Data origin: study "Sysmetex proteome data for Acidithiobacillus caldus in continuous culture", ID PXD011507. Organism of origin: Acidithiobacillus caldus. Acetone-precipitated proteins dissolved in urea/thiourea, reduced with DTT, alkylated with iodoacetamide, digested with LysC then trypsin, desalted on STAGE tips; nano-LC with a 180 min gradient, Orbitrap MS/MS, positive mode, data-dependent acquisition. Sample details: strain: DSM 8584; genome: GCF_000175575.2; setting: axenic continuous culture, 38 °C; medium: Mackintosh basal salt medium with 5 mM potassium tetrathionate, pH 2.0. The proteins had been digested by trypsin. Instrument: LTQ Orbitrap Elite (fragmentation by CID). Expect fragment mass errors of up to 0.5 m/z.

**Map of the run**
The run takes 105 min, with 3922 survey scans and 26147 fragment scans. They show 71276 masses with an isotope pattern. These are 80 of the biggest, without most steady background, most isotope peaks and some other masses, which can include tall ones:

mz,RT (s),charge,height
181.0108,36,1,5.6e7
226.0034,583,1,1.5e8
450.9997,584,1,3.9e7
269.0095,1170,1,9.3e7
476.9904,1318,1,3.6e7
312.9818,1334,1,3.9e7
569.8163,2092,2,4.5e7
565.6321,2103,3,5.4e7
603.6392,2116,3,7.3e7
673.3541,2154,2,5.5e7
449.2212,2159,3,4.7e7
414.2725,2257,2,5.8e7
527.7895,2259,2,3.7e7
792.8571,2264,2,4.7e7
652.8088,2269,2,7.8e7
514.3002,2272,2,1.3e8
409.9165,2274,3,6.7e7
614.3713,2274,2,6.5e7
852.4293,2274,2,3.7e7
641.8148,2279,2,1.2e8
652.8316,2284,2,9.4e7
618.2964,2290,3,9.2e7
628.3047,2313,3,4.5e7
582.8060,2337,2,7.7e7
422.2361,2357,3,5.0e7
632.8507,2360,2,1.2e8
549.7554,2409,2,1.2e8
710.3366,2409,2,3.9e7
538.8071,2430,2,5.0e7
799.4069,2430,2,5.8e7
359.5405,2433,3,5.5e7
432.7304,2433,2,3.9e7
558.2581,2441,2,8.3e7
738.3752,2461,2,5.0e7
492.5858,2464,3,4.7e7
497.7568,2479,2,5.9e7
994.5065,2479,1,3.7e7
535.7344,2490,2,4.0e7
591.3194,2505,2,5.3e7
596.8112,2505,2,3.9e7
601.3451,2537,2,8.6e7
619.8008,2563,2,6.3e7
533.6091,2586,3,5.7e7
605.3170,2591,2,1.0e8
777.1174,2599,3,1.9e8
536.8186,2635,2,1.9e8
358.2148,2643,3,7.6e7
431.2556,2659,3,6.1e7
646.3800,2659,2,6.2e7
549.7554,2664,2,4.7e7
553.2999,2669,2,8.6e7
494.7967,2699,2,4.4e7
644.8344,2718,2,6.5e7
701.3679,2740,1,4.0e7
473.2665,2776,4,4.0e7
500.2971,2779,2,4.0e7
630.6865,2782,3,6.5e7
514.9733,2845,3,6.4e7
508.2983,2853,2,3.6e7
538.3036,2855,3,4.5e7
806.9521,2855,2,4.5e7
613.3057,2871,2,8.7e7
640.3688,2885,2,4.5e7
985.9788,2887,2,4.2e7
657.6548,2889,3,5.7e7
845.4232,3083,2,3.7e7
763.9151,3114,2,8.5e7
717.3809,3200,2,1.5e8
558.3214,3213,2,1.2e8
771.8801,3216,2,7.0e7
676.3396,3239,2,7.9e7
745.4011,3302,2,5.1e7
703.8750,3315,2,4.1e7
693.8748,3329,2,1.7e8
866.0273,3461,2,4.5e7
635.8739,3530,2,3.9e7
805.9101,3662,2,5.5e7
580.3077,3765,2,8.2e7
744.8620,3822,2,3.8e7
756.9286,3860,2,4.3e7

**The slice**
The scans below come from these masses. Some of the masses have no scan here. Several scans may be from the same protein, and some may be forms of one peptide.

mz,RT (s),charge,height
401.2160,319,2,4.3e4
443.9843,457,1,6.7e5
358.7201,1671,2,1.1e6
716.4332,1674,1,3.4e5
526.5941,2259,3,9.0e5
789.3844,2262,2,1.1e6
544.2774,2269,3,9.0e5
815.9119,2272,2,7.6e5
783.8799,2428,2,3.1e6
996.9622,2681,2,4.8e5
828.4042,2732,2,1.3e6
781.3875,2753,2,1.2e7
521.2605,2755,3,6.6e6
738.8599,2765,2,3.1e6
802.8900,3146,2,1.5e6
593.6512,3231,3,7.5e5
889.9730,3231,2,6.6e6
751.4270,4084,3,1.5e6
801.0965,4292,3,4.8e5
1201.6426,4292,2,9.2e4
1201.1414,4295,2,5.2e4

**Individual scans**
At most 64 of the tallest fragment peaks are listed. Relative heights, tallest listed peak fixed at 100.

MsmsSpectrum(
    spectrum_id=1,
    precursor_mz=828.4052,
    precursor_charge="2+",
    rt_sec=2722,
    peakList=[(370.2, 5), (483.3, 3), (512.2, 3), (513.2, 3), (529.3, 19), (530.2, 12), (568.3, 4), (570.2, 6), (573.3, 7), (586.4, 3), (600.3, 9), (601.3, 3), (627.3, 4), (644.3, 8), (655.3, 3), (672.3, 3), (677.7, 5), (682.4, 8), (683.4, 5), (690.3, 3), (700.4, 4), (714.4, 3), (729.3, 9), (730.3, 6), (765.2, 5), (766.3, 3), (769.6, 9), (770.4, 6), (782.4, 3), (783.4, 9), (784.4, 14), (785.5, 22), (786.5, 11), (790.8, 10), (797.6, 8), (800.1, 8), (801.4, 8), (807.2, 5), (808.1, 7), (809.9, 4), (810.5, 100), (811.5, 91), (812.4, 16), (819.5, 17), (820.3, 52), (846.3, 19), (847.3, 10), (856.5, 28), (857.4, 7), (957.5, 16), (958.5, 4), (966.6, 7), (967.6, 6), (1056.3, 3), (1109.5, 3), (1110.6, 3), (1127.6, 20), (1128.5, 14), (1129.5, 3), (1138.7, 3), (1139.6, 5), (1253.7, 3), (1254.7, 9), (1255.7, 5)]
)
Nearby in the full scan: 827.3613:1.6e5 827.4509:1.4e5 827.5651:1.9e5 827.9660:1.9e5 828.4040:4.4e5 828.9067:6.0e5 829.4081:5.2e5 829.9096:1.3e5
Candidate: EMAADGDGVPLAPAVDK, fairly high
Ions assigned:
- 810.5: y8
- 820.3: precursor-NH3++
- 1127.6: b12
- 846.3: b9
- 529.3: y5
- 819.5: precursor-H2O++
- 1128.5: b12 13C
- 847.3: b9 13C
- 600.3: y6
- 729.3: b8-H2O
- 966.6: y10
- 627.3: y13++
- 1109.5: b12-H2O
- 601.3: y6 13C
- 690.3: b7
- 512.2: y5-NH3
- 1253.7: y13
- 672.3: b7-H2O
- 1138.7: y12
- 1110.6: b12-H2O 13C
- 1056.3: b11

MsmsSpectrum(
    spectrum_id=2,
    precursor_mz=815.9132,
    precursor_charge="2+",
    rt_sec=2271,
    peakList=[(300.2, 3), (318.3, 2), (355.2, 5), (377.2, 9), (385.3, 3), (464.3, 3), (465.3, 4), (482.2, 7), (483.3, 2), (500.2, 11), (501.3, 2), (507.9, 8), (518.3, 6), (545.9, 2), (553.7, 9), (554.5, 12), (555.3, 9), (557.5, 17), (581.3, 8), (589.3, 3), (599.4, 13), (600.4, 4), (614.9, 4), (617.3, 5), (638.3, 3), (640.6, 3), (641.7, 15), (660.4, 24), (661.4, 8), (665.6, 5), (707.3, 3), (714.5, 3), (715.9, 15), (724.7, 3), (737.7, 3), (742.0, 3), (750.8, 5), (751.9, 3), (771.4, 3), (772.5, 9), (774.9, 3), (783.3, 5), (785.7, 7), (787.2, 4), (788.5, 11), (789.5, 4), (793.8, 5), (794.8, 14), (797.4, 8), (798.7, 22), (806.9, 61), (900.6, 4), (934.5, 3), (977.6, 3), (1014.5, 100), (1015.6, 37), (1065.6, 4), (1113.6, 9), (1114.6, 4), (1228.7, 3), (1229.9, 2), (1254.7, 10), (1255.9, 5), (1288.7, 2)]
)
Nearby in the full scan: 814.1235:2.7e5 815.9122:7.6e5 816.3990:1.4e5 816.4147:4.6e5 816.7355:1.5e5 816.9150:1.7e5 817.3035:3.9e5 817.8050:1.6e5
Candidate: SLTTDVPEKPADMAR, high
Ions assigned:
- 1014.5: y9
- 806.9: precursor-H2O++
- 1015.6: y9 13C
- 660.4: y6
- 557.5: y10++
- 715.9: y13++
- 599.4: b6-H2O
- 788.5: y7
- 500.2: b5-H2O
- 1254.7: b12
- 772.5: y14++
- 1113.6: y10
- 377.2: y3
- 661.4: y6 13C
- 507.9: y9++
- 518.3: b5
- 665.6: y12++
- 1255.9: b12 13C
- 617.3: b6
- 789.5: y7 13C
- 614.9: y11++
- 1114.6: y10 13C
- 600.4: b6-H2O 13C
- 1228.7: y11
- 714.5: b7
- 771.4: y7-NH3
- 385.3: b4-H2O
- 589.3: a6
- 1229.9: y11 13C

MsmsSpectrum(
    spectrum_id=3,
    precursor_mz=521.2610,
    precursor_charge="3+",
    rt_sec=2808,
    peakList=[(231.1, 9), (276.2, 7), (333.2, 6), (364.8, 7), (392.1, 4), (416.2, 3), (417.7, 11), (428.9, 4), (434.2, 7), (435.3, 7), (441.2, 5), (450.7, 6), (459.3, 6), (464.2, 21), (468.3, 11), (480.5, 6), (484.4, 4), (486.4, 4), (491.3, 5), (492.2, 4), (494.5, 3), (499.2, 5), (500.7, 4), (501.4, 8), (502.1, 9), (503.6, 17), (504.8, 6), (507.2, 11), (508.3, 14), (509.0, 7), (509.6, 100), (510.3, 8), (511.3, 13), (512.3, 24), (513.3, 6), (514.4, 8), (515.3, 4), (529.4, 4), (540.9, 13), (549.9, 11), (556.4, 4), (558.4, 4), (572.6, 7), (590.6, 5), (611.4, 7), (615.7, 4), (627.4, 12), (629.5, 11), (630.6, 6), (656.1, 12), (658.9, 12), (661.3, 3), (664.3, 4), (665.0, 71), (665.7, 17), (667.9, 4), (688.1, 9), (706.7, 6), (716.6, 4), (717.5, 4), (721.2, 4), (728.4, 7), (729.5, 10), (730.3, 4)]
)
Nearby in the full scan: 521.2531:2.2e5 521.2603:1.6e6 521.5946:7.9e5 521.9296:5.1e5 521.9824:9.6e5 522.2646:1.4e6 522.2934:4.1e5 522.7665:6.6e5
Candidate: NIHPMLQTYMSAR, high
Ions assigned:
- 464.2: y4
- 540.9: b9-H2O++
- 627.4: y5
- 658.9: b11++ or y11-H2O++
- 468.3: b8++
- 549.9: b9++
- 417.7: b7++
- 728.4: y6
- 333.2: y3

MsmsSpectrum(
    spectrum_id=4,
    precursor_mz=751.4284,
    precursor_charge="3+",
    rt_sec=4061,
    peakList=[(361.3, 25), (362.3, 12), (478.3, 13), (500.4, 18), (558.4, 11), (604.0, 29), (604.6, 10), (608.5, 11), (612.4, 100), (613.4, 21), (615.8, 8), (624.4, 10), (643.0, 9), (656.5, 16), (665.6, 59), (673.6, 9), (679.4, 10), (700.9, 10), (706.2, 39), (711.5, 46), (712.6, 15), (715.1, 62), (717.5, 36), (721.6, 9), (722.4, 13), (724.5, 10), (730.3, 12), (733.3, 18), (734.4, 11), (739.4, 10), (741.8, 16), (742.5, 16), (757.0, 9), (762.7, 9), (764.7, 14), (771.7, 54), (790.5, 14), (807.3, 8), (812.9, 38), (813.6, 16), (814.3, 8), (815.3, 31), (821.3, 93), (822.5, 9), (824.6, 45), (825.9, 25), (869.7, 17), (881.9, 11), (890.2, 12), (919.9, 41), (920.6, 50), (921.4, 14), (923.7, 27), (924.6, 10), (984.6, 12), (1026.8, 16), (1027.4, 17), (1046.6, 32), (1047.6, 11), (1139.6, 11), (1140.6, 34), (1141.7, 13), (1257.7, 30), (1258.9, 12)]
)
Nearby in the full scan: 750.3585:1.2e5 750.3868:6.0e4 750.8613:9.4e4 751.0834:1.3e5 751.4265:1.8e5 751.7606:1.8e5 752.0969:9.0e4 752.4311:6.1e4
Candidate: no peptide assigned

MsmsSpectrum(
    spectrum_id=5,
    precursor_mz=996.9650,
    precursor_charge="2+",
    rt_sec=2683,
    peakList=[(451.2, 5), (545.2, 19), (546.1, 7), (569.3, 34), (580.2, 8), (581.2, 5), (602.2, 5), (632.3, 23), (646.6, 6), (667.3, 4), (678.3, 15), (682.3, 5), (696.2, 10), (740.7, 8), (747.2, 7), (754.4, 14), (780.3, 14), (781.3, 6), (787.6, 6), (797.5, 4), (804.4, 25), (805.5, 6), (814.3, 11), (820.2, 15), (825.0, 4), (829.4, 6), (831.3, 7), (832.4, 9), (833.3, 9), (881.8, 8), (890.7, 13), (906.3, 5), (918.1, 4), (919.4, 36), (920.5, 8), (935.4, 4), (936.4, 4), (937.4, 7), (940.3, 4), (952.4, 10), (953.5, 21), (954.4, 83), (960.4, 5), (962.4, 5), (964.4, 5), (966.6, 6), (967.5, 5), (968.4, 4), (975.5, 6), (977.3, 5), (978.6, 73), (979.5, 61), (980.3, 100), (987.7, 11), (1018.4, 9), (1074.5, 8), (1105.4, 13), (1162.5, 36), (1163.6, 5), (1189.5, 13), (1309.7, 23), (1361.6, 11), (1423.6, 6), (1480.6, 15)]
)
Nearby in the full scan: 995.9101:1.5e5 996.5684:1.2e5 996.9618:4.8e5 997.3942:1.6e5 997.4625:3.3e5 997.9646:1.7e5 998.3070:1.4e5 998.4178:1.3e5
Candidate: LVDGQGNFGSVDGDSPAAMR, high
Ions assigned:
- 1162.5: y12
- 919.4: y9
- 804.4: y8
- 632.3: y6
- 1309.7: y13
- 545.2: y5
- 1480.6: y15
- 890.7: y18++
- 1105.4: y11
- 1189.5: b12
- 987.7: precursor-H2O++
- 1361.6: b14
- 814.3: b8-NH3
- 833.3: y17++
- 1018.4: y10
- 1074.5: b11
- 920.5: y9 13C
- 747.2: y7
- 546.1: y5 13C
- 831.3: b8
- 1423.6: y14
- 805.5: y8 13C
- 975.5: b10
- 1163.6: y12 13C
- 667.3: b7-NH3
- 940.3: y19++

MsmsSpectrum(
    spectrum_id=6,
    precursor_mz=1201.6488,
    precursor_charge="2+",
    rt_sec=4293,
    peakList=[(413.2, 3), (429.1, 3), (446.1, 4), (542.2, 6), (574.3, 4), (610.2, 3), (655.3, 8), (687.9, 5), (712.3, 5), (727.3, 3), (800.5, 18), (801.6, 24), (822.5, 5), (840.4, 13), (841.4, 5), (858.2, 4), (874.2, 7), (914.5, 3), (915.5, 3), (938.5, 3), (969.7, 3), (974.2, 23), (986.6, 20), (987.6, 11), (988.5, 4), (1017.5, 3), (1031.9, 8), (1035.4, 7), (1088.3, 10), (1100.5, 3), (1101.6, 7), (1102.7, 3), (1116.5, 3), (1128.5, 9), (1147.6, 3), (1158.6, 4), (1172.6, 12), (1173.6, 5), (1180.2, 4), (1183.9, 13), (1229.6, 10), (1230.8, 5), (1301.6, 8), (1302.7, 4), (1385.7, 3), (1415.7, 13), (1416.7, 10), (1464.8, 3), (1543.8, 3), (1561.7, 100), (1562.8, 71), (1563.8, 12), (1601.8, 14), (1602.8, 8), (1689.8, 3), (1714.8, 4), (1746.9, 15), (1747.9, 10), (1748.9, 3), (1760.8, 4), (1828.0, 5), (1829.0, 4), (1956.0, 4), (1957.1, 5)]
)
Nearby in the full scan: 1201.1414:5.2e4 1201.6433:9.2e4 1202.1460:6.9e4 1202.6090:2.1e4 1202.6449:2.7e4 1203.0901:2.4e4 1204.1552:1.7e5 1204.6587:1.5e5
Candidate: ILLDAEGKPYEADADLLQLWK as its M+1 isotope, high
Ions assigned:
- 1561.7: y13
- 1562.8: y13 13C
- 801.6: b15++
- 974.2: y17++
- 986.6: y8
- 800.5: y6
- 1746.9: y15
- 1601.8: b15
- 1415.7: b13
- 840.4: b8
- 1172.6: y10
- 987.6: y8 13C
- 1747.9: y15 13C
- 1088.3: y19++
- 1416.7: b13 13C
- 1229.6: b11
- 1128.5: b20++
- 1031.9: y18++
- 655.3: b6
- 1301.6: y11
- 1602.8: b15 13C
- 1101.6: y9
- 1173.6: y10 13C
- 1230.8: b11 13C
- 841.4: b8 13C
- 712.3: b7
- 1957.1: b18 13C
- 1828.0: b17
- 822.5: b8-H2O
- 1714.8: b16
- 446.1: y3
- 574.3: y4
- 1829.0: b17 13C
- 1302.7: y11 13C
- 1956.0: b18
- 1689.8: y14
- 915.5: y7
- 1100.5: b10
- 429.1: y3-NH3
- 1464.8: y12
- 1102.7: y9 13C
- 1543.8: y13-H2O
- 938.5: y16++

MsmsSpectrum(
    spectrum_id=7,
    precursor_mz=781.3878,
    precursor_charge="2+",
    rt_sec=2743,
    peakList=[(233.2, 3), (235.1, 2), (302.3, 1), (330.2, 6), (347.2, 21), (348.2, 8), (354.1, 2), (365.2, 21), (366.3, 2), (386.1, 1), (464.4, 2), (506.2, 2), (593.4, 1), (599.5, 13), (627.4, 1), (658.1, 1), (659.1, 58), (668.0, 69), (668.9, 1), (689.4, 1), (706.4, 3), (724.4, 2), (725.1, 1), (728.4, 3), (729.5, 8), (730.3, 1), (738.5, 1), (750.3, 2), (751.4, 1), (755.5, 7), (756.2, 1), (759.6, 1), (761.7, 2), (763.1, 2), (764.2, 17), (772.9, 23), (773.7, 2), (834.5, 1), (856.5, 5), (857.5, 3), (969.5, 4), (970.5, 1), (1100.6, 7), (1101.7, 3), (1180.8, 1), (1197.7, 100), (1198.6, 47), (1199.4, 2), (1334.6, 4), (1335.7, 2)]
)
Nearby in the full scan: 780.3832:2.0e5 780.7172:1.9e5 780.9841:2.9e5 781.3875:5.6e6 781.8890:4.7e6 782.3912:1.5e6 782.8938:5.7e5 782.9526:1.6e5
Candidate: NIHPMLQTYMSAR, high
Ions assigned:
- 1197.7: y10
- 668.0: y11++
- 659.1: b11++ or y11-H2O++
- 1198.6: y10 13C
- 347.2: b3-H2O
- 365.2: b3
- 599.5: y10++
- 1100.6: y9
- 856.5: y7
- 969.5: y8
- 1334.6: y11
- 728.4: y6
- 706.4: b6
- 1101.7: y9 13C
- 857.5: y7 13C
- 724.4: y12++
- 366.3: b3 13C
- 1335.7: y11 13C
- 834.5: b7
- 970.5: y8 13C
- 627.4: y5
- 593.4: b5

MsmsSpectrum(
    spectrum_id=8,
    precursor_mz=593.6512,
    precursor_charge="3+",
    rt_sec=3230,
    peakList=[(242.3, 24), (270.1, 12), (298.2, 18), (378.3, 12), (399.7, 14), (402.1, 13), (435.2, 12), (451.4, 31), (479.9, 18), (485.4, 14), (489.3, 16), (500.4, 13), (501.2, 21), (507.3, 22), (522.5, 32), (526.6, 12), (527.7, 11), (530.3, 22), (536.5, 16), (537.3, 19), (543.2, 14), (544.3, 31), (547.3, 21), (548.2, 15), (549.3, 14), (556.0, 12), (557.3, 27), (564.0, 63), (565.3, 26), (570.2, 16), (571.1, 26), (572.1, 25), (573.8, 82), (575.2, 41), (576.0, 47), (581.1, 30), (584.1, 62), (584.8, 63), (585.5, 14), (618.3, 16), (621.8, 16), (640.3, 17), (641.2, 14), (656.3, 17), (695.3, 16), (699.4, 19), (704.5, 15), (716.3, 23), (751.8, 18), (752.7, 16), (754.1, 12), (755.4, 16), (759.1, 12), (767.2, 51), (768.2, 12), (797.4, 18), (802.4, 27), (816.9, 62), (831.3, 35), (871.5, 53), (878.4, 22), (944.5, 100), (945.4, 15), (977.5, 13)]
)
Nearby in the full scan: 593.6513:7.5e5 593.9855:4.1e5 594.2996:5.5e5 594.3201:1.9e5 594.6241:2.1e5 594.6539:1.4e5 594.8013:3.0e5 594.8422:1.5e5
Candidate: APAPEAPPFVEEGQLVK, fairly high
Ions assigned:
- 573.8: y10++
- 816.9: b16++
- 767.2: b15++
- 544.3: y5
- 451.4: y8++
- 802.4: y7
- 878.4: b9
- 537.3: b6
- 656.3: y6-NH3
- 621.8: y11++
- 489.3: b10++
- 618.3: b12++
- 977.5: b10

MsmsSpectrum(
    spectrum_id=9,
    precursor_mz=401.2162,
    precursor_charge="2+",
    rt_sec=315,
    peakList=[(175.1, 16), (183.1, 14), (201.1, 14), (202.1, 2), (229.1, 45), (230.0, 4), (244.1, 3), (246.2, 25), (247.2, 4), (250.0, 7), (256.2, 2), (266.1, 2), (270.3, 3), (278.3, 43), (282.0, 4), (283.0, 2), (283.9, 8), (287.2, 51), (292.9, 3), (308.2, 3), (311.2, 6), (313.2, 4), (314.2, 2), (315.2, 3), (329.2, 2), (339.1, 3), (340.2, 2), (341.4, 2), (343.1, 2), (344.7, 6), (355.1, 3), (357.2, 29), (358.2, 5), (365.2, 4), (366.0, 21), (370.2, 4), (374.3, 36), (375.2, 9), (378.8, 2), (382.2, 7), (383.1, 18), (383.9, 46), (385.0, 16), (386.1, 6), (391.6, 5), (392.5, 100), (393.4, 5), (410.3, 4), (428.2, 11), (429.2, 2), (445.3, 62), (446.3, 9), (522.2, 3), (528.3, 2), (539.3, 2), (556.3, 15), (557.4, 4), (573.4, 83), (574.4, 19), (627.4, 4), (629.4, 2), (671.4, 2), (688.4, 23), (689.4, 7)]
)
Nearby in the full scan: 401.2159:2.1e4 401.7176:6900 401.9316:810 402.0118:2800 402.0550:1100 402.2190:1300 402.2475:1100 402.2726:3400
Candidate: LDQAQAR, high
Ions assigned:
- 392.5: precursor-H2O++
- 573.4: y5
- 445.3: y4
- 287.2: y5++
- 229.1: b2
- 374.3: y3
- 357.2: b3
- 246.2: y2
- 688.4: y6
- 574.4: y5 13C
- 175.1: y1
- 556.3: b5
- 201.1: a2
- 428.2: b4
- 446.3: y4 13C
- 375.2: y3 13C
- 689.4: y6 13C
- 358.2: b3 13C
- 557.4: b5 13C
- 627.4: b6
- 410.3: b4-H2O
- 671.4: y6-NH3
- 429.2: b4 13C
- 329.2: a3
- 539.3: b5-NH3

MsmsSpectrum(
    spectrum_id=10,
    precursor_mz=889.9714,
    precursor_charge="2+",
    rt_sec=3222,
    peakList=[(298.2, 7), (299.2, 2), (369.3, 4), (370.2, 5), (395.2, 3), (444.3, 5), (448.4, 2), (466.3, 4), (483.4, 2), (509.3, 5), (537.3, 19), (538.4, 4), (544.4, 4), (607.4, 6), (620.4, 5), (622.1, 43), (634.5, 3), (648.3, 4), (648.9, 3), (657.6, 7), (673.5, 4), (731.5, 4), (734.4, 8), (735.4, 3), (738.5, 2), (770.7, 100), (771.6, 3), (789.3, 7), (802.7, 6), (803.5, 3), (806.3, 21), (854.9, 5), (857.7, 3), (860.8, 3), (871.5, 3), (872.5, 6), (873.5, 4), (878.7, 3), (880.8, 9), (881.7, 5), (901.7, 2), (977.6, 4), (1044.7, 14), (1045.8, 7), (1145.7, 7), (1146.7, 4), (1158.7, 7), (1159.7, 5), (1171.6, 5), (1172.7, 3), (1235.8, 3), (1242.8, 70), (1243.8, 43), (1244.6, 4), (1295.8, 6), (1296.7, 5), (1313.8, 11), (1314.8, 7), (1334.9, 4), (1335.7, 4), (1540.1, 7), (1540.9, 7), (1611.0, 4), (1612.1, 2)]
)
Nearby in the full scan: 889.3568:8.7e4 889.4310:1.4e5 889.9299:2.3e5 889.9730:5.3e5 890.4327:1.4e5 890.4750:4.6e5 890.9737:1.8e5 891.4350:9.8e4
The same neutral mass as scan 8, in a different charge state and at about the same time. The peaks in common include scan 8's b6, b10, y5 and y11++.
Candidate: APAPEAPPFVEEGQLVK, high
Ions assigned:
- 770.7: y14++
- 1242.8: y11
- 1243.8: y11 13C
- 622.1: y11++
- 806.3: y15++
- 537.3: b6
- 1313.8: y12
- 880.8: precursor-H2O++
- 1145.7: y10
- 1314.8: y12 13C
- 657.6: y12++
- 1295.8: y12-H2O
- 509.3: a6
- 1146.7: y10 13C
- 977.6: b10
- 1611.0: y15
- 544.4: y5
- 731.5: b8
- 673.5: y6
- 538.4: b6 13C
- 466.3: b5
- 1235.8: b12
- 634.5: b7
- 1612.1: y15 13C
- 901.7: y8
- 448.4: b5-H2O

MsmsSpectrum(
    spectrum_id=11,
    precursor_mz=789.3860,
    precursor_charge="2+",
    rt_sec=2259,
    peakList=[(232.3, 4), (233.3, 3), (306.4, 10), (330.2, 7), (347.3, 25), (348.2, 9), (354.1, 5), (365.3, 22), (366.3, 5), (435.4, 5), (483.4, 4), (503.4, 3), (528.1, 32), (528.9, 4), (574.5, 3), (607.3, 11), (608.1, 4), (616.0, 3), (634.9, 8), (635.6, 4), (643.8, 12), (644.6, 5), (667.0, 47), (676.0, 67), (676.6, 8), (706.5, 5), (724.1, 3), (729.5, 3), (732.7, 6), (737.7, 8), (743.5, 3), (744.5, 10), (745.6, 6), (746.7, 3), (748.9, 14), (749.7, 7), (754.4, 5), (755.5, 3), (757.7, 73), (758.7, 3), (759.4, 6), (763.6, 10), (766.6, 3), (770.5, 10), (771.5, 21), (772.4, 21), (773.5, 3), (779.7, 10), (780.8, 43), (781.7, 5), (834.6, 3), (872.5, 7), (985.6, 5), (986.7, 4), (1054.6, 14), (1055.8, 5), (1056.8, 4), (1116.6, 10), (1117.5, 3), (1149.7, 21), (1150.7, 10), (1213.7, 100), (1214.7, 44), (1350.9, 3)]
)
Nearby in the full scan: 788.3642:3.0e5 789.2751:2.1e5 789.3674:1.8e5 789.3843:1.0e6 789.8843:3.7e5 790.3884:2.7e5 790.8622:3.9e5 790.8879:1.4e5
Compared with scan 7, the neutral mass is about 16.00 Da heavier. The peaks in common include scan 7's b3, b6 and b7. Shifted by that mass: scan 7's y6 to 744.5, y7 to 872.5, y8 to 985.6, y9 to 1116.6, y10 to 1213.7.
Candidate: NIHPMLQTYM[Oxidation]SAR, high
Ions assigned:
- 1213.7: y10
- 676.0: y11++
- 667.0: b11++ or y11-H2O++
- 1214.7: y10 13C
- 780.8: precursor-H2O++
- 347.3: b3-H2O
- 365.3: b3
- 607.3: y10++
- 744.5: y6
- 1116.6: y9
- 872.5: y7
- 745.6: y6 13C
- 706.5: b6
- 985.6: y8
- 366.3: b3 13C
- 986.7: y8 13C
- 1117.5: y9 13C
- 834.6: b7

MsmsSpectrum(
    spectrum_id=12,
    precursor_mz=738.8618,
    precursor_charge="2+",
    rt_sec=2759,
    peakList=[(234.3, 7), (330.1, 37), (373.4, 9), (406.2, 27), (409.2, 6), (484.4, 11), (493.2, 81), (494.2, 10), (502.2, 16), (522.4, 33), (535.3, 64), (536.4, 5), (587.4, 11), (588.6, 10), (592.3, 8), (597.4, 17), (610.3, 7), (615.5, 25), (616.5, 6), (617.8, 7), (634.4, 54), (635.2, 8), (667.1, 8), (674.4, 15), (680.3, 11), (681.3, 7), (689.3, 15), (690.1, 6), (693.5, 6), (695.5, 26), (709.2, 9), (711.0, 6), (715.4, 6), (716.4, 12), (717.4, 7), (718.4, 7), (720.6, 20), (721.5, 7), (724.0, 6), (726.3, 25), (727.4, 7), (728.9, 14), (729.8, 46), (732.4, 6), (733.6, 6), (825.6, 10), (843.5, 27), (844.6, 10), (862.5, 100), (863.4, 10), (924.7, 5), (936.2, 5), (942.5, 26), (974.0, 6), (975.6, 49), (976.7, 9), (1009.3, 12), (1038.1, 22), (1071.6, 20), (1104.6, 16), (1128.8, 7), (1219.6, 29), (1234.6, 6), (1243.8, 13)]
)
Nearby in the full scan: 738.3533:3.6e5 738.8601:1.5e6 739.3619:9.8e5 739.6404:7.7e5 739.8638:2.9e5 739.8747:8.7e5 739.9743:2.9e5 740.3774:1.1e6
Candidate: SGIDEIEVVEGDSK, high
Ions assigned:
- 862.5: y8
- 535.3: y5
- 634.4: y6
- 975.6: y9
- 729.8: precursor-H2O++
- 1219.6: y11
- 406.2: y4
- 843.5: b8
- 942.5: b9
- 695.5: y13++
- 726.3: b7-H2O
- 1071.6: b10
- 597.4: b6-H2O
- 502.2: b5
- 1104.6: y10
- 716.4: y7-NH3 or a7
- 587.4: a6
- 863.4: y8 13C
- 844.6: b8 13C
- 976.7: y9 13C
- 667.1: y12++
- 635.2: y6 13C
- 610.3: y11++
- 234.3: y2
- 715.4: y7-H2O
- 536.4: y5 13C

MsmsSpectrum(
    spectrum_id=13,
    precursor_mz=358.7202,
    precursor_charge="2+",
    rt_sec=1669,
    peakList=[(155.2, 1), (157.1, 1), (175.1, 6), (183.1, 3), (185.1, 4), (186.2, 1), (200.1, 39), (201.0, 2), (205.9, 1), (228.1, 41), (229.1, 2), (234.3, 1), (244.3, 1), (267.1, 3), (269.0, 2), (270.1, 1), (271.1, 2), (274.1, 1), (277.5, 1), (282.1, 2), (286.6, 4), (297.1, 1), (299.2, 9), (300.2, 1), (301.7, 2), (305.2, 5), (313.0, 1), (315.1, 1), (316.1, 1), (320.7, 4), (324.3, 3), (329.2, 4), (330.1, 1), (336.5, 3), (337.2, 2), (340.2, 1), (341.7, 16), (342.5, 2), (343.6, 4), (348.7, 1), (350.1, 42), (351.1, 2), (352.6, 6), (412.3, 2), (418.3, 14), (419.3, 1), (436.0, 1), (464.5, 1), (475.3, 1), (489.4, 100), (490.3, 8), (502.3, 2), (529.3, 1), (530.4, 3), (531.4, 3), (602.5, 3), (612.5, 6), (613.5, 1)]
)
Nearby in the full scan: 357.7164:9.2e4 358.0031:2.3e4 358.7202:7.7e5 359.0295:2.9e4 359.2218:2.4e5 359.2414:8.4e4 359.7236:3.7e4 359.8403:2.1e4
Candidate: NLAIASK, fairly high
Ions assigned:
- 489.4: y5
- 350.1: precursor-H2O++
- 228.1: b2
- 200.1: a2
- 418.3: y4
- 299.2: b3
- 490.3: y5 13C
- 305.2: y3
- 602.5: y6
- 412.3: b4
- 301.7: y6++
- 419.3: y4 13C

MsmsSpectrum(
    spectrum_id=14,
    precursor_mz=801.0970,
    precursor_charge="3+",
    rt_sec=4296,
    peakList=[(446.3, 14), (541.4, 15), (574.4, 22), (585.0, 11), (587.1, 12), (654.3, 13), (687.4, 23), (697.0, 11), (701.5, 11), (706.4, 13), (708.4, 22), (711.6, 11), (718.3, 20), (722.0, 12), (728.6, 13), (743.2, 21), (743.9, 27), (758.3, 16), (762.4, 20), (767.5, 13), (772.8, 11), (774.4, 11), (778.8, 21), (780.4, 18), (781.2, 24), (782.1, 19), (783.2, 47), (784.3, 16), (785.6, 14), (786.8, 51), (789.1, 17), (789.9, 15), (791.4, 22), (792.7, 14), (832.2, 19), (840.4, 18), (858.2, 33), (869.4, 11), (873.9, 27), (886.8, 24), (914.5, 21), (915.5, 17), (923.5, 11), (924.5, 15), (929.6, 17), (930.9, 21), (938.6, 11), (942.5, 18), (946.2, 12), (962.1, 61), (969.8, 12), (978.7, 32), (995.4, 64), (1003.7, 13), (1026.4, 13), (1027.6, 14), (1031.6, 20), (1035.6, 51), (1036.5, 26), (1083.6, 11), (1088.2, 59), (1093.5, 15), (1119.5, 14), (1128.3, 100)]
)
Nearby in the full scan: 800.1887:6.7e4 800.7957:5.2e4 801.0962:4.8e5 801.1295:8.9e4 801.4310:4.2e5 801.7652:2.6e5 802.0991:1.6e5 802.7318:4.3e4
Candidate: ILLDAEGKPYEADADLLQLWK, high
Ions assigned:
- 1128.3: b20++
- 1088.2: y19++
- 858.2: b16++
- 978.7: b18++
- 743.9: b14++
- 873.9: y15++
- 687.4: y5
- 574.4: y4
- 708.4: b13++
- 914.5: b17++
- 1031.6: y18++
- 840.4: b8
- 446.3: y3
- 587.1: y10++
- 938.6: y16++
- 1083.6: y9-H2O or b10-NH3

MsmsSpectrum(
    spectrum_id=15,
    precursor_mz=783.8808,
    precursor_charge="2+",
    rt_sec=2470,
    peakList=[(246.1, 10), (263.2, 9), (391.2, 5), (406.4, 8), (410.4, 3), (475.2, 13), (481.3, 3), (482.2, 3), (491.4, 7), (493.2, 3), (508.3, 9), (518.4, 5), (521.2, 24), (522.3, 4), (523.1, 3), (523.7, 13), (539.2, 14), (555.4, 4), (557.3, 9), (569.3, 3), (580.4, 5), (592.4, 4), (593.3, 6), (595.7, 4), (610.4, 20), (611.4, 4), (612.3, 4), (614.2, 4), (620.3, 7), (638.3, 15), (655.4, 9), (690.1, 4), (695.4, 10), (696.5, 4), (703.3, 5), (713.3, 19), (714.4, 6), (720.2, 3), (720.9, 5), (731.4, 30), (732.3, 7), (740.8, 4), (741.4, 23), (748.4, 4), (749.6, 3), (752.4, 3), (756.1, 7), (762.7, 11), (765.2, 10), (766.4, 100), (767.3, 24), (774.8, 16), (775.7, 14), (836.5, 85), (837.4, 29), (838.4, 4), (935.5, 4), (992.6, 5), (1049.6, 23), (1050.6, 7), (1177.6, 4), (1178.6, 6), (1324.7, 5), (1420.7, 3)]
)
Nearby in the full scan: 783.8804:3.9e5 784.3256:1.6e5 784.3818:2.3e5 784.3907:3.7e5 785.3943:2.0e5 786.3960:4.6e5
Candidate: TSEAEGGVPQGYMIK, high
Ions assigned:
- 836.5: y7
- 731.4: b8
- 837.4: y7 13C
- 1049.6: y10
- 713.3: b8-H2O
- 774.8: precursor-H2O++
- 557.3: b6-H2O
- 1050.6: y10 13C
- 732.3: b8 13C
- 593.3: y5-H2O
- 1178.6: y11
- 714.4: b8-H2O 13C
- 703.3: a8
- 992.6: y9
- 518.4: b5
- 391.2: y3
- 690.1: y13++
- 935.5: y8
- 614.2: b7-H2O
- 1420.7: b14

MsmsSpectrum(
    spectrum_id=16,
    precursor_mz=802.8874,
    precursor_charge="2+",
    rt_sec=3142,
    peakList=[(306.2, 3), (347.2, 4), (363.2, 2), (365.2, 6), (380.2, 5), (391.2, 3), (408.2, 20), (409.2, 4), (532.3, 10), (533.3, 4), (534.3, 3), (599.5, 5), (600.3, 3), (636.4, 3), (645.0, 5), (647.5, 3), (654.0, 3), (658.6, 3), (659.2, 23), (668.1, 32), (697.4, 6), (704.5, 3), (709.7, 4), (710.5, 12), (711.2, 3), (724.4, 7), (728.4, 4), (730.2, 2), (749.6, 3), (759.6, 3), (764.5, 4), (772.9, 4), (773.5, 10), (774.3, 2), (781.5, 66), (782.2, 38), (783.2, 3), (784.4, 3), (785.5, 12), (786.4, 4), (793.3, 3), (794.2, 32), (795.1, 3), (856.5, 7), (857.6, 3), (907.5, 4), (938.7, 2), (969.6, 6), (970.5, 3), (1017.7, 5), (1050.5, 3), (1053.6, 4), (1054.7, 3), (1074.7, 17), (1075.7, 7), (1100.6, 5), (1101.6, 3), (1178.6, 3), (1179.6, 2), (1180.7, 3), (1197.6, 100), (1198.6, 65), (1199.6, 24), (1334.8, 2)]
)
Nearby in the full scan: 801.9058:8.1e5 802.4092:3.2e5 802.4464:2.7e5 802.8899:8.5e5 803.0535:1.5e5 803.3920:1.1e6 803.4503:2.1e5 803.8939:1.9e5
Compared with scan 7, this peptide measures about 43.00 Da heavier. The peaks in common include that scan's y7, y8, y9, y10, y10++, y11, y11++ and y12++. Shifted by that mass: that scan's b3 to 408.2, b5 to 636.4.
Candidate: [Carbamyl]-NIHPMLQTYMSAR, fairly high
Ions assigned:
- 1197.6: y10
- 1198.6: y10 13C
- 668.1: y11++
- 794.2: precursor-H2O++
- 408.2: b3
- 710.5: y6-H2O
- 856.5: y7
- 724.4: y12++
- 969.6: y8
- 380.2: a3
- 1100.6: y9
- 599.5: y10++
- 728.4: y6
- 409.2: b3 13C
- 636.4: b5
- 970.5: y8 13C
- 1101.6: y9 13C
- 391.2: b3-NH3
- 857.6: y7 13C
- 1180.7: y10-NH3
- 1334.8: y11

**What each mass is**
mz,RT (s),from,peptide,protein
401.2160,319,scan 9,LDQAQAR,Uncharacterized protein (A0A1E7YSQ6)
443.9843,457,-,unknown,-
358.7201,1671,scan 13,NLAIASK,Disulfide reductase (A0A1E7YWJ5)
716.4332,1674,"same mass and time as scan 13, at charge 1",NLAIASK,Disulfide reductase (A0A1E7YWJ5)
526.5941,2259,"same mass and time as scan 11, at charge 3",NIHPMLQTYM[Oxidation]SAR,Disulfide reductase (A0A1E7YWJ5)
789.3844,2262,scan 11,NIHPMLQTYM[Oxidation]SAR,Disulfide reductase (A0A1E7YWJ5)
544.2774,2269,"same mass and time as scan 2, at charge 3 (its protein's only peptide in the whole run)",SLTTDVPEKPADMAR,MBL fold metallo-hydrolase (A0A1E7YU37) (rests on one peptide)
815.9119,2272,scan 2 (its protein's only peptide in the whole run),SLTTDVPEKPADMAR,MBL fold metallo-hydrolase (A0A1E7YU37) (rests on one peptide)
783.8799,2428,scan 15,TSEAEGGVPQGYMIK,Biotin carboxyl carrier protein of acetyl-CoA carboxylase (A0A1E7YWR2)
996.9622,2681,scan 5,LVDGQGNFGSVDGDSPAAMR,gyrA
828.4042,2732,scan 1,EMAADGDGVPLAPAVDK,Uncharacterized protein (A0A1E7YSQ6)
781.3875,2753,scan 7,NIHPMLQTYMSAR,Disulfide reductase (A0A1E7YWJ5)
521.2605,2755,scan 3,NIHPMLQTYMSAR,Disulfide reductase (A0A1E7YWJ5)
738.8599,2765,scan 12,SGIDEIEVVEGDSK,Biotin carboxyl carrier protein of acetyl-CoA carboxylase (A0A1E7YWR2)
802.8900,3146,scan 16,[Carbamyl]-NIHPMLQTYMSAR,Disulfide reductase (A0A1E7YWJ5)
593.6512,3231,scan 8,APAPEAPPFVEEGQLVK,Biotin carboxyl carrier protein of acetyl-CoA carboxylase (A0A1E7YWR2)
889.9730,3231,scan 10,APAPEAPPFVEEGQLVK,Biotin carboxyl carrier protein of acetyl-CoA carboxylase (A0A1E7YWR2)
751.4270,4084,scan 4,unknown,-
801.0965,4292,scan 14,ILLDAEGKPYEADADLLQLWK,Uncharacterized protein (A0A1E7YSQ6)
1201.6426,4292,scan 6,ILLDAEGKPYEADADLLQLWK as its M+1 isotope,Uncharacterized protein (A0A1E7YSQ6)
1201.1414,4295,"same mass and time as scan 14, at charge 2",ILLDAEGKPYEADADLLQLWK,Uncharacterized protein (A0A1E7YSQ6)

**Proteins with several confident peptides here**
- Scans 1, 6, 9 and 14: 3 peptides of Uncharacterized protein (BAE30_14740, A0A1E7YSQ6). These scans cover residues 11-17, 24-40 and 51-71 of its 136 residues.
- Scans 3, 7, 11, 13 and 16: 2 peptides of Disulfide reductase (BAE30_06745, A0A1E7YWJ5). These scans cover residues 50-69 of its 303 residues.
- Scans 8, 10, 12 and 15: 3 peptides of Biotin carboxyl carrier protein of acetyl-CoA carboxylase (BAE30_06640, A0A1E7YWR2). These scans cover residues 16-29, 76-90 and 100-116 of its 165 residues.